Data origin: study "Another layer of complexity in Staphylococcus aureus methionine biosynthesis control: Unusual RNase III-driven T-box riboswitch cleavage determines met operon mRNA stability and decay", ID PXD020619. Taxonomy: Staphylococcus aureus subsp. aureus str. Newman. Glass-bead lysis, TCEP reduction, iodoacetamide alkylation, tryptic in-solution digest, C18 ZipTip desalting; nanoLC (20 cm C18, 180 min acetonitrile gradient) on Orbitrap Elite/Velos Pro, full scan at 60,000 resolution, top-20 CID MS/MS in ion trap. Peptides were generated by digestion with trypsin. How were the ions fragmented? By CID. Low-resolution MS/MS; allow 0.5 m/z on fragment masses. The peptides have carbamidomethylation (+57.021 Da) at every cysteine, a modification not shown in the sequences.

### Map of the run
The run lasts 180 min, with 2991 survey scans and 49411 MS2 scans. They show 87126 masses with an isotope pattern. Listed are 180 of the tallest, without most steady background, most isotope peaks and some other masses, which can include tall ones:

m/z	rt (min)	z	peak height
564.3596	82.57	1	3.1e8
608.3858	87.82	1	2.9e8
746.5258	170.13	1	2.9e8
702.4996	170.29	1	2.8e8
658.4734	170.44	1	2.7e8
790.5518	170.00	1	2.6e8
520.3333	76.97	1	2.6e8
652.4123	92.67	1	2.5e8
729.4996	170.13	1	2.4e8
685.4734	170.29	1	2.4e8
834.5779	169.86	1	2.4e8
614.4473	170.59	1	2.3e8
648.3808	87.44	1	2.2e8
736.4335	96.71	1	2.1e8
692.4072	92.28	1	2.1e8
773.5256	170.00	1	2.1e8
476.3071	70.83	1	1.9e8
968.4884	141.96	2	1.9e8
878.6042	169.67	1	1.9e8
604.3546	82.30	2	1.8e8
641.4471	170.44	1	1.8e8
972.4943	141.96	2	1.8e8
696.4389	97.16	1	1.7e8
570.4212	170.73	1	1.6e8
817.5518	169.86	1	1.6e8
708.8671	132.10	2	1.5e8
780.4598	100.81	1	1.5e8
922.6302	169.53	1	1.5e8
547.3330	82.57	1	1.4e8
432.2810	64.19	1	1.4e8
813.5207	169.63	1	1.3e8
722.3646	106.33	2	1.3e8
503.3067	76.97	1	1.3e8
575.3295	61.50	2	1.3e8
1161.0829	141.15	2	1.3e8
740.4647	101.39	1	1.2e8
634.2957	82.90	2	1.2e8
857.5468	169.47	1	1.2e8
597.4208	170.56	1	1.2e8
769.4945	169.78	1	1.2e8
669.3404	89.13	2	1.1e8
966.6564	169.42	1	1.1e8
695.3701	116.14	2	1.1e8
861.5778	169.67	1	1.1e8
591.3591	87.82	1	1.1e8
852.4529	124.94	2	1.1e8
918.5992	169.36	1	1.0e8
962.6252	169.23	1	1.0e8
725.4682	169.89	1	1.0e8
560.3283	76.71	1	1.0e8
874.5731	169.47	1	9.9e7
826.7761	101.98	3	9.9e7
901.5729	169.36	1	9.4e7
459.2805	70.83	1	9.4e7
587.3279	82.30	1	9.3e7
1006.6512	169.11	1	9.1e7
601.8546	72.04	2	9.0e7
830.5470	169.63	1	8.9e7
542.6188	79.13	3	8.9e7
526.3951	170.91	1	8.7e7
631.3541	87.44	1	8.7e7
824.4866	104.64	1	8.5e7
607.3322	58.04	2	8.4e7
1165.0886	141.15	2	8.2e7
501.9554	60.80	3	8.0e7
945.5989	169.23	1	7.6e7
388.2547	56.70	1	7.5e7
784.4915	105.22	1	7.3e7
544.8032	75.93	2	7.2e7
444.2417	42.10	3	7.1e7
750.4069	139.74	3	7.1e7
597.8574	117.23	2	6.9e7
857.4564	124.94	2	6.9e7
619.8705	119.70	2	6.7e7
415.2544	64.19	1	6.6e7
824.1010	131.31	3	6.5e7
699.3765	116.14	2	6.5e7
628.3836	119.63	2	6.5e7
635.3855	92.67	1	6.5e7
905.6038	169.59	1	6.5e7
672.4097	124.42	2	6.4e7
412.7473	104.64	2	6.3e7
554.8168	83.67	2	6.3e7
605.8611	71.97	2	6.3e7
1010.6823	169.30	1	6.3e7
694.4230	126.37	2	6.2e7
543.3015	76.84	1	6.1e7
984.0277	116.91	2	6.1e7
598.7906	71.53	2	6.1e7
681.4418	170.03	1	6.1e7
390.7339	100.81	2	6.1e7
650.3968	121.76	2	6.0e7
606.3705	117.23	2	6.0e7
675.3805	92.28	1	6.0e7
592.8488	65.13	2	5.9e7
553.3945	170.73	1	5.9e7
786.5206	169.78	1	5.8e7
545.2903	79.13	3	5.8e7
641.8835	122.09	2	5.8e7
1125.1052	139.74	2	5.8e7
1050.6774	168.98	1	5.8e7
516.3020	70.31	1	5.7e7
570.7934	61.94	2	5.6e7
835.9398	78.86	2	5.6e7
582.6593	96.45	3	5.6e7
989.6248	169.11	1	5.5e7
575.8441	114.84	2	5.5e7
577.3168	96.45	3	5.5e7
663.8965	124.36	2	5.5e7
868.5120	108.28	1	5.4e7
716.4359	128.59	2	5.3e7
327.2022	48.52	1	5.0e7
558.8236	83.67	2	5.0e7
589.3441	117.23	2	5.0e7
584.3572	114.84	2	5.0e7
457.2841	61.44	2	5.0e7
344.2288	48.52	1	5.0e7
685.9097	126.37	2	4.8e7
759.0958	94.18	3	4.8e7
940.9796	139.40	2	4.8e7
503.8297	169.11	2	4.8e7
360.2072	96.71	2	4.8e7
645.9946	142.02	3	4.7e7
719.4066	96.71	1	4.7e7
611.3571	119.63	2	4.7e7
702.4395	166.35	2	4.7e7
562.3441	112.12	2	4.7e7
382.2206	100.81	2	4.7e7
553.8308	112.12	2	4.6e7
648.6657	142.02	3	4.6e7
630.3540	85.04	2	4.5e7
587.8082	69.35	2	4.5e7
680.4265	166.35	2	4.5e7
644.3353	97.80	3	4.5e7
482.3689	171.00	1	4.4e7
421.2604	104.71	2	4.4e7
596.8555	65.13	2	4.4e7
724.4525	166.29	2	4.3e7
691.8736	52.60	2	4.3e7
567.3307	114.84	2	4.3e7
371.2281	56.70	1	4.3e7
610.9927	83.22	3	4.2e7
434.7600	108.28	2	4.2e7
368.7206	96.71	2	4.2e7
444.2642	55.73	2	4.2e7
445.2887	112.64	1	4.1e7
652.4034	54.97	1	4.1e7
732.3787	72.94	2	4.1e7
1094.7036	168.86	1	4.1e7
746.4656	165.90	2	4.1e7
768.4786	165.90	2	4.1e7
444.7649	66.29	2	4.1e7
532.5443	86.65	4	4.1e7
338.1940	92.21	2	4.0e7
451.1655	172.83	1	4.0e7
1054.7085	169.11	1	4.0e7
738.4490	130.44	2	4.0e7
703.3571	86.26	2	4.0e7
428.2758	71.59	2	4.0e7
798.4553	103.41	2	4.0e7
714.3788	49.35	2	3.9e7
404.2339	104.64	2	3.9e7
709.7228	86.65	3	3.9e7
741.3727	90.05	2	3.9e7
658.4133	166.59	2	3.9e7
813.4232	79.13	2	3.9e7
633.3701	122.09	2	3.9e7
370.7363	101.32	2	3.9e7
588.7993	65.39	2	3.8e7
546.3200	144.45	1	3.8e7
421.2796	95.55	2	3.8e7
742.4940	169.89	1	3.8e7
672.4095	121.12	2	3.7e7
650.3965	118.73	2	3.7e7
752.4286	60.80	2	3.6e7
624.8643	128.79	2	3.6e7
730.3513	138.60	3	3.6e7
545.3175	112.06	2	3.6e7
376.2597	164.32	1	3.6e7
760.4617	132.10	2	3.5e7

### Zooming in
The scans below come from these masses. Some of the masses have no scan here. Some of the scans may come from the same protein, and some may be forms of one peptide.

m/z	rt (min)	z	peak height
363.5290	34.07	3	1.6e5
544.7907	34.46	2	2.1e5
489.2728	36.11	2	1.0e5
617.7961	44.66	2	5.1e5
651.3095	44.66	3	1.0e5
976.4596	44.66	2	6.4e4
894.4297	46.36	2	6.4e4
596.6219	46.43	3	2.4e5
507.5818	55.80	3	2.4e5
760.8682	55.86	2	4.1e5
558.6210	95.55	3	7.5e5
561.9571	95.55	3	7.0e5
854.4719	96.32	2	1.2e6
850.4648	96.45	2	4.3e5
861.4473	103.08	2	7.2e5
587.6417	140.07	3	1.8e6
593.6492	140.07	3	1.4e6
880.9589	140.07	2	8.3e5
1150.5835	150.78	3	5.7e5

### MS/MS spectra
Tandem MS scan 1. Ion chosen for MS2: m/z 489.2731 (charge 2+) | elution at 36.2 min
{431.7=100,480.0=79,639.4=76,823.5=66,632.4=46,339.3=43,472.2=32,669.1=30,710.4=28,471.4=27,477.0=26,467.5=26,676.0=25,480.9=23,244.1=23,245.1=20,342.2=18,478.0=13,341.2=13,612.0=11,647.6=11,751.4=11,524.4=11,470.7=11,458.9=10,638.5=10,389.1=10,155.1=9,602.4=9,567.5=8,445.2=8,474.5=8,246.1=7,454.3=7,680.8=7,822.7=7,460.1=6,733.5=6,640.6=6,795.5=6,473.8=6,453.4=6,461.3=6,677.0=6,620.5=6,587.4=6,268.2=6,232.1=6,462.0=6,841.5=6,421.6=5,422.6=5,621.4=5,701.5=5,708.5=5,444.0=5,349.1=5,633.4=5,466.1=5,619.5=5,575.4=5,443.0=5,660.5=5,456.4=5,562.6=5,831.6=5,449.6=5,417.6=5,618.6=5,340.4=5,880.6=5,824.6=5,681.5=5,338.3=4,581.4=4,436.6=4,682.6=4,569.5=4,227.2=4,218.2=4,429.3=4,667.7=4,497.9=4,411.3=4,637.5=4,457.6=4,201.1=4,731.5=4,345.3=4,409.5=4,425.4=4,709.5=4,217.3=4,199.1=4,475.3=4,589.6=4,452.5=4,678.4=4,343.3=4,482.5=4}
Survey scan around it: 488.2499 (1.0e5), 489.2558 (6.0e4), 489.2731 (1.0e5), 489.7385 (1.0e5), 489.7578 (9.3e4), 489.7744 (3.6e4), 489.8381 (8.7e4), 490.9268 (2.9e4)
Assignments: y1 (155.1) | y2 (268.2) | y3 (339.3) | b3 (411.3) | y7²⁺ (431.7) | y4 (454.3) | precursor-H2O²⁺ (480.0) | b4 (524.4) | y5 (567.5) | b5 (639.4) | y6-H2O (678.4) | b6 (710.4) | b7 (823.5) | b7 13C (824.6)
Peptide: DR(+10.01)EIDALK(+8.01)
Match probability: 0.99
From: NERD domain-containing protein (NWMN_1679, A0A0H3K8W5)

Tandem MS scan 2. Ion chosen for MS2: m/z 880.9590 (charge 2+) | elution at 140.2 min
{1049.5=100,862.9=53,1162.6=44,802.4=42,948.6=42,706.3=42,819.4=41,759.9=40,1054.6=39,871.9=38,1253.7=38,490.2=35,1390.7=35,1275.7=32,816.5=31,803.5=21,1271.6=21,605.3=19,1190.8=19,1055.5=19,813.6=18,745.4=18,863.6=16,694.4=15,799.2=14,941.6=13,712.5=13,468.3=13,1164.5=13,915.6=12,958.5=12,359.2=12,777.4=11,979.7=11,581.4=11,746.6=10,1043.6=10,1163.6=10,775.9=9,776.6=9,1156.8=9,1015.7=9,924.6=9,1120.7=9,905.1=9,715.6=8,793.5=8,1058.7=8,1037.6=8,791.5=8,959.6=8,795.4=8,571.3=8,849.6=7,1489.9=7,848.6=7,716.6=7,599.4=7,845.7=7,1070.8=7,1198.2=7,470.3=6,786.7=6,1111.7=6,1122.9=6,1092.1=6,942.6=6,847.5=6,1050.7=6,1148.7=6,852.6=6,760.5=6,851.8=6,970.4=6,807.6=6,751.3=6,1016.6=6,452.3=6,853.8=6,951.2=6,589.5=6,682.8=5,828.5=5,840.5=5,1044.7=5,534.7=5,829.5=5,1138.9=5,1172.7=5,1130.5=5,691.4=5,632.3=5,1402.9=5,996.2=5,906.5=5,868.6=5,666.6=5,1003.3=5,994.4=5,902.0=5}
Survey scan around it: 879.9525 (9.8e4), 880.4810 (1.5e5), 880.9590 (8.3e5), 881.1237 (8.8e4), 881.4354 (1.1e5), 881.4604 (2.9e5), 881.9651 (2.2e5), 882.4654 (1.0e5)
Assignments: y3 (359.2) | b4-H2O (468.3) | y4 (490.2) | a5 (571.3) | b5-H2O (581.4) | b5 (599.4) | y5 (605.3) | b6-H2O (694.4) | y6 (706.3) | b6 (712.5) | b13²⁺ (745.4) | y13²⁺ (759.9) | b7-H2O (795.4) | y7-NH3 (802.4) | y7-NH3 13C (803.5) | b7 (813.6) | y14²⁺ (816.5) | y7 (819.4) | precursor-H2O²⁺ (871.9) | b8-H2O (924.6) | y8 (948.6) | b9-H2O (1037.6) | y9 (1049.5) | y9 13C (1050.7) | y10 (1162.6) | y10 13C (1163.6) | b11-H2O (1253.7) | b11 (1271.6) | y11 (1275.7) | y12 (1390.7) | b12 (1402.9)
Peptide: ELKDLLTEITDMSPR
Match probability: 0.99
From: a variant or close relative of Alkyl hydroperoxide reductase subunit F (ahpF, P66012)

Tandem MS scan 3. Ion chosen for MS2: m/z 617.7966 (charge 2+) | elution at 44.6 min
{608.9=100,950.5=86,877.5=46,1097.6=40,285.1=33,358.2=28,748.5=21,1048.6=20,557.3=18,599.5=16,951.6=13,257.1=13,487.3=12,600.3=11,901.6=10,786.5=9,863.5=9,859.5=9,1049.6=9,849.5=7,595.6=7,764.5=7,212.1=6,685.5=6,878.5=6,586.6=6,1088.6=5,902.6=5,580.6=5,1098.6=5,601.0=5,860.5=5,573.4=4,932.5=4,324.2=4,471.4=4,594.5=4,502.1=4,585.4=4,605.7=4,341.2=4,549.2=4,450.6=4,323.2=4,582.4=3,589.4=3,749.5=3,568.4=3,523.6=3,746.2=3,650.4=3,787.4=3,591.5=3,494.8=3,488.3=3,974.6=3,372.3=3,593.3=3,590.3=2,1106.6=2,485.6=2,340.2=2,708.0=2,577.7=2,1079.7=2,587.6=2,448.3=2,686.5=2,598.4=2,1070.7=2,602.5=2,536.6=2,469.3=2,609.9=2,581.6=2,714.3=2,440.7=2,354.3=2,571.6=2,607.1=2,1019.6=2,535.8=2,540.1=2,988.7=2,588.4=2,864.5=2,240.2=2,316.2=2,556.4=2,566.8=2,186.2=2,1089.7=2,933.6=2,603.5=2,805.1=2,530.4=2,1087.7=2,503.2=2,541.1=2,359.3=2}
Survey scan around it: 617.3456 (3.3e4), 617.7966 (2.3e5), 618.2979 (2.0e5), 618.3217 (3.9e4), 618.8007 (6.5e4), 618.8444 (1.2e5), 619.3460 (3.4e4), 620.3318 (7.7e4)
Assignments: a2 (257.1) | b2 (285.1) | y3-H2O (340.2) | y3-NH3 (341.2) | y3 (358.2) | y3 13C (359.3) | b3 (372.3) | b4-H2O (469.3) | y4 (471.4) | b4 (487.3) | b4 13C (488.3) | y5-NH3 (568.4) | y5 (585.4) | precursor-H2O²⁺ (608.9) | b5 (650.4) | y6 (748.5) | y6 13C (749.5) | a7 (849.5) | b7-H2O (859.5) | y7 (863.5) | y7 13C (864.5) | b7 (877.5) | b7 13C (878.5) | y8-H2O (932.5) | y8 (950.5) | y8 13C (951.6) | b8 (974.6) | y9-H2O (1079.7) | b9 (1088.6) | b9 13C (1089.7) | y9 (1097.6) | y9 13C (1098.6)
Peptide: HFSDYNLPNK
Match probability: 0.99
From: Lipoprotein (NWMN_0428, A0A0H3K722)

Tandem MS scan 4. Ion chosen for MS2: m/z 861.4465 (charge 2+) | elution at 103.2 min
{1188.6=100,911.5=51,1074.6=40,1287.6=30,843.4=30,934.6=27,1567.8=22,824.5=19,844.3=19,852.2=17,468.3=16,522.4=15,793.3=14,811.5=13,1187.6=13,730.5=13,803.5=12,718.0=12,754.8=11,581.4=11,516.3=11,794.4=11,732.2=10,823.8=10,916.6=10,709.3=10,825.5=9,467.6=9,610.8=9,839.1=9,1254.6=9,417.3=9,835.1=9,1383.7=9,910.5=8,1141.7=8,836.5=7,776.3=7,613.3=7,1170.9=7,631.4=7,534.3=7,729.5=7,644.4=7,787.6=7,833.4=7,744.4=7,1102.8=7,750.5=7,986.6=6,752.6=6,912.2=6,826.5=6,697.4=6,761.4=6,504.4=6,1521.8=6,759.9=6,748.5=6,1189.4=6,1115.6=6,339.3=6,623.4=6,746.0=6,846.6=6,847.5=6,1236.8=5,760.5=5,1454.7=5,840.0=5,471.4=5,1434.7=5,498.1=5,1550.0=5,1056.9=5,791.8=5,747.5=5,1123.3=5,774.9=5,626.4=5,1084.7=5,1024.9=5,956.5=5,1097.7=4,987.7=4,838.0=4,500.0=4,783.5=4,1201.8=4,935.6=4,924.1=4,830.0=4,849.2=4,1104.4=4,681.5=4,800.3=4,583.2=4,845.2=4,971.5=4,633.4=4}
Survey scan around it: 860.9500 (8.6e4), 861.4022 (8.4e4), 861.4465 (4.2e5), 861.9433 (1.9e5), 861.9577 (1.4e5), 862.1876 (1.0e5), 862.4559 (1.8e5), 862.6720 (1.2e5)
Assignments: y3 (339.3) | b4-H2O (417.3) | y4 (468.3) | b5-H2O (516.3) | b5 (534.3) | y5 (581.4) | b6-NH3 (631.4) | y11²⁺ (644.4) | y12²⁺ (718.0) | y13²⁺ (761.4) | b7 (811.5) | y7 (824.5) | y7 13C (825.5) | y8 (911.5) | y9 (1074.6) | y10 (1188.6) | b11 (1254.6) | y11 (1287.6) | b12 (1383.7) | y12 (1434.7) | b13 (1454.7) | y13 (1521.8) | b14 (1567.8)
Peptide: SLSFVNYSDQIEAIK(+8.01)
Match probability: 0.99
From: NERD domain-containing protein (NWMN_1679, A0A0H3K8W5)

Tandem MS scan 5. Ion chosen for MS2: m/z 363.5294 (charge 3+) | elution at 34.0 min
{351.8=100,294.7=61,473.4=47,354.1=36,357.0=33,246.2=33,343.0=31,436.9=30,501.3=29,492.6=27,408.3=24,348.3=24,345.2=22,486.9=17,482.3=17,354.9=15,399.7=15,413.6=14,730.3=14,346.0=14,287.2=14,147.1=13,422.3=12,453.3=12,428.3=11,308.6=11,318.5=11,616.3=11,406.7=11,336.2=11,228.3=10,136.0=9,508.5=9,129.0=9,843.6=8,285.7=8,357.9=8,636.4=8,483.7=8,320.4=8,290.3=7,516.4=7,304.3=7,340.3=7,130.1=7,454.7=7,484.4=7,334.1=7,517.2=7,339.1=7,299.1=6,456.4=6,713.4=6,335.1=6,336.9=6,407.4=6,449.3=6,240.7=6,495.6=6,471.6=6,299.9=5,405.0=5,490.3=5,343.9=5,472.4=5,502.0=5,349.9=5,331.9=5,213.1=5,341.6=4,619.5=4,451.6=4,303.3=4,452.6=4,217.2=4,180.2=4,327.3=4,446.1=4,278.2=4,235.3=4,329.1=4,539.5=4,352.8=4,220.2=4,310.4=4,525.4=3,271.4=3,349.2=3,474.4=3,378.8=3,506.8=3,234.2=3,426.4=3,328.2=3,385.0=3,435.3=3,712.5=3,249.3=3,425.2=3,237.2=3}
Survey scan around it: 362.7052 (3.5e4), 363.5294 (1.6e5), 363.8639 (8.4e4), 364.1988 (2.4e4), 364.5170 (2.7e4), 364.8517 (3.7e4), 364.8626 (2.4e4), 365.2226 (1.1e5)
Assignments: Imm-Y (136.0) | y1 (147.1) | b2 (217.2) | y2-H2O or y4-H2O²⁺ (228.3) | y2 (246.2) | b5²⁺ (308.6) | b3-H2O (336.2) | b3 (354.1) | b7²⁺ (422.3) | y7²⁺ (436.9) | b4 (453.3) | y4 (473.4) | y4 13C (474.4) | y8²⁺ (501.3) | b5 (616.3) | y5 (636.4) | b6 (730.3) | b7 (843.6)
Peptide: SEHVYNLVK
Match probability: 0.99
From: NADPH-dependent oxidoreductase (NWMN_0373, A0A0H3KED1)

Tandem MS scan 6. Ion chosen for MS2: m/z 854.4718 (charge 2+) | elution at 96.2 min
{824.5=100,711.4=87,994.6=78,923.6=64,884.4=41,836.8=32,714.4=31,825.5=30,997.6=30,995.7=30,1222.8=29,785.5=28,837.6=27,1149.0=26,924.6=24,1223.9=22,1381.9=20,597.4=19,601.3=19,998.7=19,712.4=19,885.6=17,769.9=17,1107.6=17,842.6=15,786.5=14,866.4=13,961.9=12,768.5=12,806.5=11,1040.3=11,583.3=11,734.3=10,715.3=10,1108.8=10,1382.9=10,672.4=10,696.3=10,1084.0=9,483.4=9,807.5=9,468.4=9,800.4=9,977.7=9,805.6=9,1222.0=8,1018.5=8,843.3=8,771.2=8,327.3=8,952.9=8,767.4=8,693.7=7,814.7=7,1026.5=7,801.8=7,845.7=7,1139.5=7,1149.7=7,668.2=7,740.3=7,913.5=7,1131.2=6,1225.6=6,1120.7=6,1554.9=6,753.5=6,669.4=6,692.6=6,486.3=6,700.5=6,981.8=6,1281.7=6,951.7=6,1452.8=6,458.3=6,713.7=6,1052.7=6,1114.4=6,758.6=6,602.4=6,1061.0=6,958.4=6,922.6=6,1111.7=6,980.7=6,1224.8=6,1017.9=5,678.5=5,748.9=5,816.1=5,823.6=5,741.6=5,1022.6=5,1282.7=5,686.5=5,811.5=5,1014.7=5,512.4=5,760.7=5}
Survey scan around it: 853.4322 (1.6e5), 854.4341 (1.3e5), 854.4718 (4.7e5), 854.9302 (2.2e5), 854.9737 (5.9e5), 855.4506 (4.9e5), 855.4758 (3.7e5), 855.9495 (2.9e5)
Assignments: y3 (327.3) | a5 (458.3) | b5-H2O (468.4) | y5 (483.4) | b5 (486.3) | b6-H2O (583.3) | y6 (597.4) | b6 (601.3) | b6 13C (602.4) | a7 (686.5) | b7-H2O (696.3) | y7 (711.4) | y7 13C (712.4) | b7 (714.4) | b7 13C (715.3) | b8-H2O (767.4) | b8 (785.5) | b8 13C (786.5) | y8-H2O (806.5) | y8 (824.5) | y8 13C (825.5) | precursor-H2O²⁺ (845.7) | b9 (884.4) | b9 13C (885.6) | y9 (923.6) | y9 13C (924.6) | y10 (994.6) | y10 13C (995.7) | b10 (997.6) | b10 13C (998.7) | y11 (1107.6) | y11 13C (1108.8) | b11 (1111.7) | y12 (1222.8) | y12 13C (1223.9) | b12 (1225.6) | b13 (1282.7) | b14 (1381.9) | b14 13C (1382.9) | b15 (1452.8)
Peptide: ALSDVDIAVINNGVATK(+8.01)
Match probability: 0.99
From: Lipoprotein (NWMN_0428, A0A0H3K722)

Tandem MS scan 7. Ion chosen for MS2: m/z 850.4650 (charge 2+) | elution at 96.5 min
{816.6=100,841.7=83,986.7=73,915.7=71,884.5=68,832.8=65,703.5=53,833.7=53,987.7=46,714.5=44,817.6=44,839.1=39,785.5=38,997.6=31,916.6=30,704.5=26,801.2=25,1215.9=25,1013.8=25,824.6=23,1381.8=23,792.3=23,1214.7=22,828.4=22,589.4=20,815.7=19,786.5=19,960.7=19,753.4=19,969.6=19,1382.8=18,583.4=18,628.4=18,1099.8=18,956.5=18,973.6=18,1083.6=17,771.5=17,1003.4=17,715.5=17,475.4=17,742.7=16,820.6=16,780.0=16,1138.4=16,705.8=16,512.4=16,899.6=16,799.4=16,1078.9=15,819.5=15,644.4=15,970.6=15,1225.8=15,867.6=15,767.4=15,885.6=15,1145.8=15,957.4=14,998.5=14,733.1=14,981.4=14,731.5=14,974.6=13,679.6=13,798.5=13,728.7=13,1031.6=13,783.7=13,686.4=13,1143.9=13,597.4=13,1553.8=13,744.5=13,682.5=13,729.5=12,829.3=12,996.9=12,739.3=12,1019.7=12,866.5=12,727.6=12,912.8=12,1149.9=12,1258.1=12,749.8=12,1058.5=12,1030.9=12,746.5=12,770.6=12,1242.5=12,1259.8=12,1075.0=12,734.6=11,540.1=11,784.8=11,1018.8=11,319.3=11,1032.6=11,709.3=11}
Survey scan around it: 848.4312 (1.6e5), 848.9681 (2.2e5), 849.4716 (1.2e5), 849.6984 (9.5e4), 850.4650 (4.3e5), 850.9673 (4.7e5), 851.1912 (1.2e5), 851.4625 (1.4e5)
Against scan 6, this peptide measures about 8.01 Da lighter. Shared peaks include scan 6's b7, b8, b9, b10, b12 and b14. Moved by the same mass: scan 6's y3 to 319.3, y5 to 475.4, y6 to 589.4, y7 to 703.5, y8 to 816.6.
Assignments: y3 (319.3) | y5 (475.4) | b6-H2O (583.4) | y6 (589.4) | a7 or y7-NH3 (686.4) | y7 (703.5) | y7 13C (704.5) | b7 (714.5) | b7 13C (715.5) | b8-H2O (767.4) | b8 (785.5) | b8 13C (786.5) | y8 (816.6) | y8 13C (817.6) | precursor-H2O²⁺ (841.7) | b9-H2O (866.5) | b9 (884.5) | b9 13C (885.6) | y9 (915.7) | y9 13C (916.6) | y10-NH3 or a10 (969.6) | y10 (986.7) | y10 13C (987.7) | b10 (997.6) | b10 13C (998.5) | y11 (1099.8) | y12 (1214.7) | b12 (1225.8) | b14 (1381.8) | b14 13C (1382.8)
Peptide: ALSDVDIAVINNGVATK
Match probability: 0.99
From: Lipoprotein (NWMN_0428, A0A0H3K722)

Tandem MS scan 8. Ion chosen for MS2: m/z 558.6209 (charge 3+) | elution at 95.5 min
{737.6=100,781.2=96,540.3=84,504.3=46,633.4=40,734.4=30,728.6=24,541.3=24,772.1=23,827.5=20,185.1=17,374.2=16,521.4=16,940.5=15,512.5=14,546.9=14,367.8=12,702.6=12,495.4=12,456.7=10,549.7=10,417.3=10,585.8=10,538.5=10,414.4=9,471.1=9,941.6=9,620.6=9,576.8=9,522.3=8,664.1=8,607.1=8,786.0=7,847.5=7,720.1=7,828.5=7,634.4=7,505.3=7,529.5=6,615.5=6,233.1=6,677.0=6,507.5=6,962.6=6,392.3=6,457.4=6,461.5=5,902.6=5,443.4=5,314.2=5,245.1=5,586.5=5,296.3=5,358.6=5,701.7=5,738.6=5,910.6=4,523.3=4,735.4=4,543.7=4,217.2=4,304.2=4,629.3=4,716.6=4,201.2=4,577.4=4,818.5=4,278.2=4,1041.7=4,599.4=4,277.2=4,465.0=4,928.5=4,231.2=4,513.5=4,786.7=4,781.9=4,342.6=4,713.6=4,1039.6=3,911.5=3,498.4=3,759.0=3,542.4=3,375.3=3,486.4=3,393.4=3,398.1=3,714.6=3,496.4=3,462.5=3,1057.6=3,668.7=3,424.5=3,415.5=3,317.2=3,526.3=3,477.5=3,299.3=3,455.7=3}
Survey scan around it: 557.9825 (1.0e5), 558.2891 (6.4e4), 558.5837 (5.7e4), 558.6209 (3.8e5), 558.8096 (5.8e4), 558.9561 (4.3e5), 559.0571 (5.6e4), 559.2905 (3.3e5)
Assignments: b2 (201.2) | y2 (304.2) | y6²⁺ (367.8) | b7²⁺ (414.4) | y3 (417.3) | b8²⁺ (471.1) | y4 (504.3) | y4 13C (505.3) | b9-H2O²⁺ (512.5) | b9²⁺ (521.4) | y9²⁺ (538.5) | b10-H2O²⁺ (576.8) | b10²⁺ (585.8) | b5 (599.4) | b11-H2O²⁺ (620.6) | b11²⁺ (629.3) | y5 (633.4) | y5 13C (634.4) | y12-H2O²⁺ (728.6) | y6 (734.4) | y6 13C (735.4) | y12²⁺ (737.6) | y13-H2O²⁺ (772.1) | y13²⁺ (781.2) | b7 (827.5) | b7 13C (828.5) | y7 (847.5) | b8 (940.5) | b8 13C (941.6)
Peptide: ISFNHIDITESLER
Match probability: 0.99
From: Probable cytosol aminopeptidase (ampA, A0A0H3K700)

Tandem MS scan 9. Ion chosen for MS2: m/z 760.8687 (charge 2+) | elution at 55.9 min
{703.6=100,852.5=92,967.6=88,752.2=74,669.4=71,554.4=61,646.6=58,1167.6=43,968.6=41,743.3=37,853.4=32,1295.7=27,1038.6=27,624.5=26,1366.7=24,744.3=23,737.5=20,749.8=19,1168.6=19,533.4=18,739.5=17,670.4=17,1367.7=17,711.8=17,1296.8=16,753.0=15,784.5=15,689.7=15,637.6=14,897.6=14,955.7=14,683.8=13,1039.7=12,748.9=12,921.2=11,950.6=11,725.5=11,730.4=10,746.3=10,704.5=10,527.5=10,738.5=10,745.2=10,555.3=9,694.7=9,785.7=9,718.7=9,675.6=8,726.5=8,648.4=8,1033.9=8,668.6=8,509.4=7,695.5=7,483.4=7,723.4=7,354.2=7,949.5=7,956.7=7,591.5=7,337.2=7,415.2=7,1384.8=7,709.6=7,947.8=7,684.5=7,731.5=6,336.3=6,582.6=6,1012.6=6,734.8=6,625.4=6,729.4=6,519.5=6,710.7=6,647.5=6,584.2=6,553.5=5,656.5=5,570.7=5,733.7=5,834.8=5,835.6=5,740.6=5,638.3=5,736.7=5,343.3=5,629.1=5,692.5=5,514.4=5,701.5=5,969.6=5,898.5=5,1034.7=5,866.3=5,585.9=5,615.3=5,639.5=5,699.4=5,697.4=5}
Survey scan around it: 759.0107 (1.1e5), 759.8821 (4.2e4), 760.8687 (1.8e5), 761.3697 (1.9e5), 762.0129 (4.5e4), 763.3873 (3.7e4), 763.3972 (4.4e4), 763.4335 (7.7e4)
Assignments: y3-H2O (336.3) | y3-NH3 (337.2) | b3 (343.3) | y3 (354.2) | y4 (483.4) | b4 (509.4) | y5 (554.4) | y5 13C (555.3) | b5 (624.5) | b5 13C (625.4) | b11²⁺ (648.4) | y6 (669.4) | y6 13C (670.4) | y12²⁺ (703.6) | b6 (737.5) | b6 13C (738.5) | precursor-H2O²⁺ (752.2) | y7 (784.5) | y7 13C (785.7) | b7 (852.5) | b7 13C (853.4) | y8 (897.6) | y8 13C (898.5) | b8-H2O (949.5) | b8 (967.6) | b8 13C (968.6) | y9 (1012.6) | b9 (1038.6) | b9 13C (1039.7) | b10 (1167.6) | b10 13C (1168.6) | b11 (1295.7) | b11 13C (1296.8) | b12 (1366.7) | b12 13C (1367.7)
Peptide: DINR(+10.01)DIDDAEQAK(+8.01)
Match probability: 0.99
From: ATP synthase subunit b (atpF, A6QIV1)

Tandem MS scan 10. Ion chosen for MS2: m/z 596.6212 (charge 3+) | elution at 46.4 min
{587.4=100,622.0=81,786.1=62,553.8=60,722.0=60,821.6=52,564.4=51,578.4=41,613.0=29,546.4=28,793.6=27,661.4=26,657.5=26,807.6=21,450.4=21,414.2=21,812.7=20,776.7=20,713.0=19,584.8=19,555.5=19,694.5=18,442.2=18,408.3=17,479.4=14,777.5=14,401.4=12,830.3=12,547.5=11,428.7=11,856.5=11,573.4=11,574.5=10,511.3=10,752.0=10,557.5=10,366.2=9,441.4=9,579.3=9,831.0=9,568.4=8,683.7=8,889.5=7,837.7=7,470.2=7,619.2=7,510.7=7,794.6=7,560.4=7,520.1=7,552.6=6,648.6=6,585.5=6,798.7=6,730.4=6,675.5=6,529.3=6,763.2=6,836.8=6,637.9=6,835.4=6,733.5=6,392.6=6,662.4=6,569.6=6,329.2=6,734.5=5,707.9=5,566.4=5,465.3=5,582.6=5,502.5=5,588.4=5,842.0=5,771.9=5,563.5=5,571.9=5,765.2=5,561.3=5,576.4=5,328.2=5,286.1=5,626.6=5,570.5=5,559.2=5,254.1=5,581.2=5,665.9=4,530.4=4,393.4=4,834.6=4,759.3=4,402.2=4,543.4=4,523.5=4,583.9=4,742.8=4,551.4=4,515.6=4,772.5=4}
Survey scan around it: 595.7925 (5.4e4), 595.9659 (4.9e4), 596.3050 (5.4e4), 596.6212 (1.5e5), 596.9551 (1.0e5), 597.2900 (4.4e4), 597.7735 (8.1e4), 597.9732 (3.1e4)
Assignments: b2 (286.1) | b7-H2O²⁺ (441.4) | b7²⁺ (450.4) | y5 (546.4) | y5 13C (547.5) | y14³⁺ (553.8) | b9-H2O²⁺ (555.5) | b9²⁺ (564.4) | b10-H2O²⁺ (613.0) | b10²⁺ (622.0) | b11²⁺ (657.5) | y6 (661.4) | y6 13C (662.4) | y12²⁺ (694.5) | b12-H2O²⁺ (713.0) | b12²⁺ (722.0) | y13²⁺ (752.0) | b13²⁺ (786.1) | b14²⁺ (821.6) | y14²⁺ (830.3) | y8 (889.5)
Peptide: ERDINRDIDDAEQAK
Match probability: 0.99
From: ATP synthase subunit b (atpF, A6QIV1)

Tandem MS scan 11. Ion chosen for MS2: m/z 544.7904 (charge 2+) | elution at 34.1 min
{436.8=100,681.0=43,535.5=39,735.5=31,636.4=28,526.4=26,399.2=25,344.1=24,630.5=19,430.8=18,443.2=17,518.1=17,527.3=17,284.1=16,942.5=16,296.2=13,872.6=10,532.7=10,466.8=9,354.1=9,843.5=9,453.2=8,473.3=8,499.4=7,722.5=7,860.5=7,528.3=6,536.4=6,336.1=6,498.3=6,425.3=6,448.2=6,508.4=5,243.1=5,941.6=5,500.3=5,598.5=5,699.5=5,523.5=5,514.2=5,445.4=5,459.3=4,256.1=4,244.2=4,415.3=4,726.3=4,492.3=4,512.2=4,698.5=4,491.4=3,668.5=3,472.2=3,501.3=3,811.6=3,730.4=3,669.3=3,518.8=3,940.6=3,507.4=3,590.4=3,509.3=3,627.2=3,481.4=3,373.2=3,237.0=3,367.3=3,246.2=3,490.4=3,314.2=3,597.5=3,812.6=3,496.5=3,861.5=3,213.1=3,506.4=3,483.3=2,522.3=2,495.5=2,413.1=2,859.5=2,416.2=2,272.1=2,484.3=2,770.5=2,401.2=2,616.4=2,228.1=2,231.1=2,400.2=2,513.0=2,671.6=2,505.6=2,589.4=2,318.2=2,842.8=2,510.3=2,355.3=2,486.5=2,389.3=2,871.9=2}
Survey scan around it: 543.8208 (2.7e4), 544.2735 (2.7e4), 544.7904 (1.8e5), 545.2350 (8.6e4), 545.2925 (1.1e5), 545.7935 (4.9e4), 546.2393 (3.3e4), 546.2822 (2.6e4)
The same neutral mass as scan 5, in a different charge state and at about the same time. Shared peaks include that scan's b3, b4, b6, b7, y2, y5 and y7²⁺.
Assignments: y2 (246.2) | b3-H2O (336.1) | b3 (354.1) | b3 13C (355.3) | y7²⁺ (436.8) | b4 (453.2) | precursor-H2O²⁺ (535.5) | y5 (636.4) | b6 (730.4) | y6 (735.5) | b7 (843.5) | y7 (872.6) | b8 (942.5)
Peptide: SEHVYNLVK
Match probability: 0.99
From: NADPH-dependent oxidoreductase (NWMN_0373, A0A0H3KED1)

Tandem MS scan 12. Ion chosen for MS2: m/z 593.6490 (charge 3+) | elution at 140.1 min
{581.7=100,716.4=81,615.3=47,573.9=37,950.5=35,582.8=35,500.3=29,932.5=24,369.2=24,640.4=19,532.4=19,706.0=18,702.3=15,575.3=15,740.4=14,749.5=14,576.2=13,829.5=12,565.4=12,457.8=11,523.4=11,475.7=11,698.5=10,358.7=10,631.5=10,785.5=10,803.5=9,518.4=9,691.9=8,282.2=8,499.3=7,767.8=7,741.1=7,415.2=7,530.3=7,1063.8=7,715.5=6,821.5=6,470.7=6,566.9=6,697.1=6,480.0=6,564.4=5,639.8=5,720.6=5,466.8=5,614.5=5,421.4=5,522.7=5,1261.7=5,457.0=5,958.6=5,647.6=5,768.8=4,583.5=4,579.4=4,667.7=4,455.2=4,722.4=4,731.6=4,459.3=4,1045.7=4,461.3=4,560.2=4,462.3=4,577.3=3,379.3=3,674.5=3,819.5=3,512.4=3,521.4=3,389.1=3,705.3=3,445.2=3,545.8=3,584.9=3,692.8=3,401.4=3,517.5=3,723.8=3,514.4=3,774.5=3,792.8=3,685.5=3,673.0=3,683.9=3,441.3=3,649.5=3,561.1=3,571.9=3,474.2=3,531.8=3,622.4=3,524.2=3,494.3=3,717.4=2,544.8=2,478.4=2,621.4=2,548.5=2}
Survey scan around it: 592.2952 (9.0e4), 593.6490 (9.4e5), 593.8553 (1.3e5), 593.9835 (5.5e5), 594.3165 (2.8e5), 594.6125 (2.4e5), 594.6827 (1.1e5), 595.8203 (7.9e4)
Assignments: y2 (282.2) | y6²⁺ (358.7) | y3 (369.2) | b3 (379.3) | y7²⁺ (415.2) | b8²⁺ (475.7) | b4 (494.3) | y4 (500.3) | b9-H2O²⁺ (523.4) | y9²⁺ (530.3) | b9²⁺ (532.4) | b10-H2O²⁺ (573.9) | y5 (615.3) | b11-H2O²⁺ (631.5) | b11²⁺ (640.4) | y12-H2O²⁺ (691.9) | b12²⁺ (706.0) | y6 (716.4) | y6 13C (717.4) | b13-H2O²⁺ (740.4) | b13²⁺ (749.5) | b7-H2O (803.5) | b7 (821.5) | y7 (829.5) | b8-H2O (932.5) | b8 (950.5) | b11-H2O (1261.7)
Peptide: ELK(+8.01)DLLTEITDMSPR(+10.01)
Match probability: 0.99
From: a variant or close relative of Alkyl hydroperoxide reductase subunit F (ahpF, P66012)

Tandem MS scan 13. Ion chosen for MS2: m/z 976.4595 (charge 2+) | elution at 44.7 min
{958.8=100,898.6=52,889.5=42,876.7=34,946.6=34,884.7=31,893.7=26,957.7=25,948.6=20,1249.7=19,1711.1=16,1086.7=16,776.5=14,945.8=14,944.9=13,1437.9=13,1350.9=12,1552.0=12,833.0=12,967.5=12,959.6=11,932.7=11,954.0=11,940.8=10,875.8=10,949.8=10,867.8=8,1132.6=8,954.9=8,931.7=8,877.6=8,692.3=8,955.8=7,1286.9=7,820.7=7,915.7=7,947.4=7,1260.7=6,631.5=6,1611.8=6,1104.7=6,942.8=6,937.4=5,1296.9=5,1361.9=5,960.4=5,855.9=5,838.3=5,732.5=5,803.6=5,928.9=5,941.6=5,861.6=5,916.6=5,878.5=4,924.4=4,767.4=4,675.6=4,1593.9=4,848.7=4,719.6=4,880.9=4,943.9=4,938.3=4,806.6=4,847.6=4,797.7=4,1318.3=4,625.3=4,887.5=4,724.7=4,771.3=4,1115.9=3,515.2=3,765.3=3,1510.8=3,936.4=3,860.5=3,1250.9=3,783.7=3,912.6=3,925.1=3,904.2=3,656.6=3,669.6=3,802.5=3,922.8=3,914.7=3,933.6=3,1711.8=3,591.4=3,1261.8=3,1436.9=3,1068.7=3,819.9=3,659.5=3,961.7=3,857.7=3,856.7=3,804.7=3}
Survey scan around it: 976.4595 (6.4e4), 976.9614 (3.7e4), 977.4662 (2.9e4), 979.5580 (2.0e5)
Assignments: y5 (591.4) | y13²⁺ (776.5) | y7-NH3 (803.6) | y7-NH3 13C (804.7) | y7 (820.7) | y14²⁺ (833.0) | y15-H2O²⁺ (867.8) | y15²⁺ (876.7) | y8 (957.7) | precursor-H2O²⁺ (967.5) | y9-H2O (1068.7) | y9 (1086.7) | b10 (1132.6) | y10 (1249.7) | b11 (1260.7) | b11 13C (1261.8) | y11 (1350.9) | b12 (1361.9) | y12 (1437.9) | y13 (1552.0) | b14-H2O (1593.9) | b14 (1611.8) | b15 (1711.1)
Peptide: AESINSTYEHQTSYVSK(+8.01)
Match probability: 0.99
From: Anthranilate/para-aminobenzoate synthase component I (pabB, A0A0H3K7H3)

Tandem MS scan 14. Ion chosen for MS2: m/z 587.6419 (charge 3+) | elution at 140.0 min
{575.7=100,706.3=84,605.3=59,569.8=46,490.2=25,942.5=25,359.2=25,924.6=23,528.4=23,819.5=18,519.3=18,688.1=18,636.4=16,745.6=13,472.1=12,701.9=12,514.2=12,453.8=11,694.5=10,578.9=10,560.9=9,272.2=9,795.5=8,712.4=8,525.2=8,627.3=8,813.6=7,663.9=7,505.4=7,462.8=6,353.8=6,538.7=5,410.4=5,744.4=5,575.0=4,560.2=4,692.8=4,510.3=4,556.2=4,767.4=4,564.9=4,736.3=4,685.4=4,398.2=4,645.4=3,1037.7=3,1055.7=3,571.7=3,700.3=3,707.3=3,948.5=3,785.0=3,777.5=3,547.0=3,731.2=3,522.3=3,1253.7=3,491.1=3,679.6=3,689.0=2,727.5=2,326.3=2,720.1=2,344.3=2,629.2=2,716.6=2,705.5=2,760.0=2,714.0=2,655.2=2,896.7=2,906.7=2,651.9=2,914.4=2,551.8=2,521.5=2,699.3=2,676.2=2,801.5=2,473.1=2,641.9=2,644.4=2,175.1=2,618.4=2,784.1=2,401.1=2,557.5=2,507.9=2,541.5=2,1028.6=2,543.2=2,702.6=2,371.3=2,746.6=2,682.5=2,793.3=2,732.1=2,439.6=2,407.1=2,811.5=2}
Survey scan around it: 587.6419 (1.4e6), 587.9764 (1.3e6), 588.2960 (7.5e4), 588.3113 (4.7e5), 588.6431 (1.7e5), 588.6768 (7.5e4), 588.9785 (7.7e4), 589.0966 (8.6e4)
The same neutral mass as scan 2, in a different charge state and at about the same time. Recurring here: scan 2's b13²⁺, y3, y4, y5, y6, y7, y8 and y13²⁺.
Assignments: y2 (272.2) | y6²⁺ (353.8) | y3 (359.2) | y7²⁺ (410.4) | b8²⁺ (472.1) | y4 (490.2) | y4 13C (491.1) | b9-H2O²⁺ (519.3) | y9²⁺ (525.2) | b9²⁺ (528.4) | b10-H2O²⁺ (569.8) | b10²⁺ (578.9) | y5 (605.3) | b11²⁺ (636.4) | b12²⁺ (701.9) | y6 (706.3) | y6 13C (707.3) | b6 (712.4) | b13²⁺ (745.6) | y13²⁺ (760.0) | b7-H2O (795.5) | b7 (813.6) | y7 (819.5) | b8-H2O (924.6) | b8 (942.5) | y8 (948.5) | b9 (1055.7)
Peptide: ELKDLLTEITDMSPR
Match probability: 0.99
From: a variant or close relative of Alkyl hydroperoxide reductase subunit F (ahpF, P66012)

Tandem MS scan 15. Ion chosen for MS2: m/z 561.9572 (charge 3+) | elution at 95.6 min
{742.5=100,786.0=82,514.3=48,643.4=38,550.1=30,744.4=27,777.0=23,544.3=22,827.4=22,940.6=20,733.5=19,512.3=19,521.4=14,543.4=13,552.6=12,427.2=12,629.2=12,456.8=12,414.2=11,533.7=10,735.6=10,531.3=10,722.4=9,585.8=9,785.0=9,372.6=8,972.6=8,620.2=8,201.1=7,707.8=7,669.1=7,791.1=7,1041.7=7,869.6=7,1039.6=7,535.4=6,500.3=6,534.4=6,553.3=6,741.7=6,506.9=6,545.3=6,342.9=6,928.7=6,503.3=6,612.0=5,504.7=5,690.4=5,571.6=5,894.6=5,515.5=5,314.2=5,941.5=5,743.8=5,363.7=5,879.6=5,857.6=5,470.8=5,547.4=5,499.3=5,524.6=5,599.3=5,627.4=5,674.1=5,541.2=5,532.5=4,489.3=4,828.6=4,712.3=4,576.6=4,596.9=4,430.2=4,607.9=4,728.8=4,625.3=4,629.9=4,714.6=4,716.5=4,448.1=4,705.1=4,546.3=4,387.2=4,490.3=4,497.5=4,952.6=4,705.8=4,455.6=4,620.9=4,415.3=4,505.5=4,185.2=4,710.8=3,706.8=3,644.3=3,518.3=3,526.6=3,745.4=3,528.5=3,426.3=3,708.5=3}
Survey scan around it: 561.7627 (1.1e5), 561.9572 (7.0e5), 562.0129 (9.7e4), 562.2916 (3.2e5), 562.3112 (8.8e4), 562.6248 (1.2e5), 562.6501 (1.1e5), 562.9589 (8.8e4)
Compared with scan 8, this peptide measures about 10.01 Da heavier. Recurring here: that scan's b5, b7, b7²⁺, b8, b8²⁺, b9²⁺, b10²⁺ and b11²⁺. Shifted by that mass: scan 8's y2 to 314.2, y3 to 427.2, y4 to 514.3, y5 to 643.4, y6 to 744.4.
Assignments: y1 (185.2) | b2 (201.1) | y2 (314.2) | y6²⁺ (372.6) | b7²⁺ (414.2) | y3 (427.2) | b8²⁺ (470.8) | b9-H2O²⁺ (512.3) | y4 (514.3) | y4 13C (515.5) | b9²⁺ (521.4) | y9²⁺ (543.4) | b10²⁺ (585.8) | b5 (599.3) | y5-H2O (625.3) | b11²⁺ (629.2) | y5 (643.4) | y5 13C (644.3) | y12-H2O²⁺ (733.5) | y12²⁺ (742.5) | y6 (744.4) | y6 13C (745.4) | y13-H2O²⁺ (777.0) | y13²⁺ (786.0) | b7 (827.4) | b7 13C (828.6) | y7 (857.6) | b8 (940.6) | b8 13C (941.5) | y8 (972.6) | b9 (1041.7)
Peptide: ISFNHIDITESLER(+10.01)
Match probability: 0.99
From: Probable cytosol aminopeptidase (ampA, A0A0H3K700)

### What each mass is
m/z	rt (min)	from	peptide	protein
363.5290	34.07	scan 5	SEHVYNLVK	NADPH-dependent oxidoreductase (A0A0H3KED1)
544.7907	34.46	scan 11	SEHVYNLVK	NADPH-dependent oxidoreductase (A0A0H3KED1)
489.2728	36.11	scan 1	DR(+10.01)EIDALK(+8.01)	NERD domain-containing protein (A0A0H3K8W5)
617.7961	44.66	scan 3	HFSDYNLPNK	Lipoprotein (A0A0H3K722)
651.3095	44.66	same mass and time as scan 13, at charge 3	AESINSTYEHQTSYVSK(+8.01)	pabB
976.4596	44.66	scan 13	AESINSTYEHQTSYVSK(+8.01)	pabB
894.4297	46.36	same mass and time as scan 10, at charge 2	ERDINRDIDDAEQAK	atpF
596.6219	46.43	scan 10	ERDINRDIDDAEQAK	atpF
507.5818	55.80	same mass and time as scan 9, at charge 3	DINR(+10.01)DIDDAEQAK(+8.01)	atpF
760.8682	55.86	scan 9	DINR(+10.01)DIDDAEQAK(+8.01)	atpF
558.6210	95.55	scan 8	ISFNHIDITESLER	ampA
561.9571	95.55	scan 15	ISFNHIDITESLER(+10.01)	ampA
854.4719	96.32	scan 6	ALSDVDIAVINNGVATK(+8.01)	Lipoprotein (A0A0H3K722)
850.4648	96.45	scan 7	ALSDVDIAVINNGVATK	Lipoprotein (A0A0H3K722)
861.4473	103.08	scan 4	SLSFVNYSDQIEAIK(+8.01)	NERD domain-containing protein (A0A0H3K8W5)
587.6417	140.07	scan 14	ELKDLLTEITDMSPR	a variant or close relative of ahpF
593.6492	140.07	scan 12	ELK(+8.01)DLLTEITDMSPR(+10.01)	a variant or close relative of ahpF
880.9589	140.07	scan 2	ELKDLLTEITDMSPR	a variant or close relative of ahpF
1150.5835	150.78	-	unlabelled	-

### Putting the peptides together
- Scans 1 and 4: 2 peptides of NERD domain-containing protein (NWMN_1679, A0A0H3K8W5). These scans cover residues 84-91 and 207-221 of its 302 residues.
- Scans 3, 6 and 7: 2 peptides of Lipoprotein (NWMN_0428, A0A0H3K722). These scans cover residues 56-65 and 182-198 of its 280 residues.
- Scans 9 and 10: 2 peptides of ATP synthase subunit b (atpF, A6QIV1). These scans cover residues 51-65 of its 173 residues.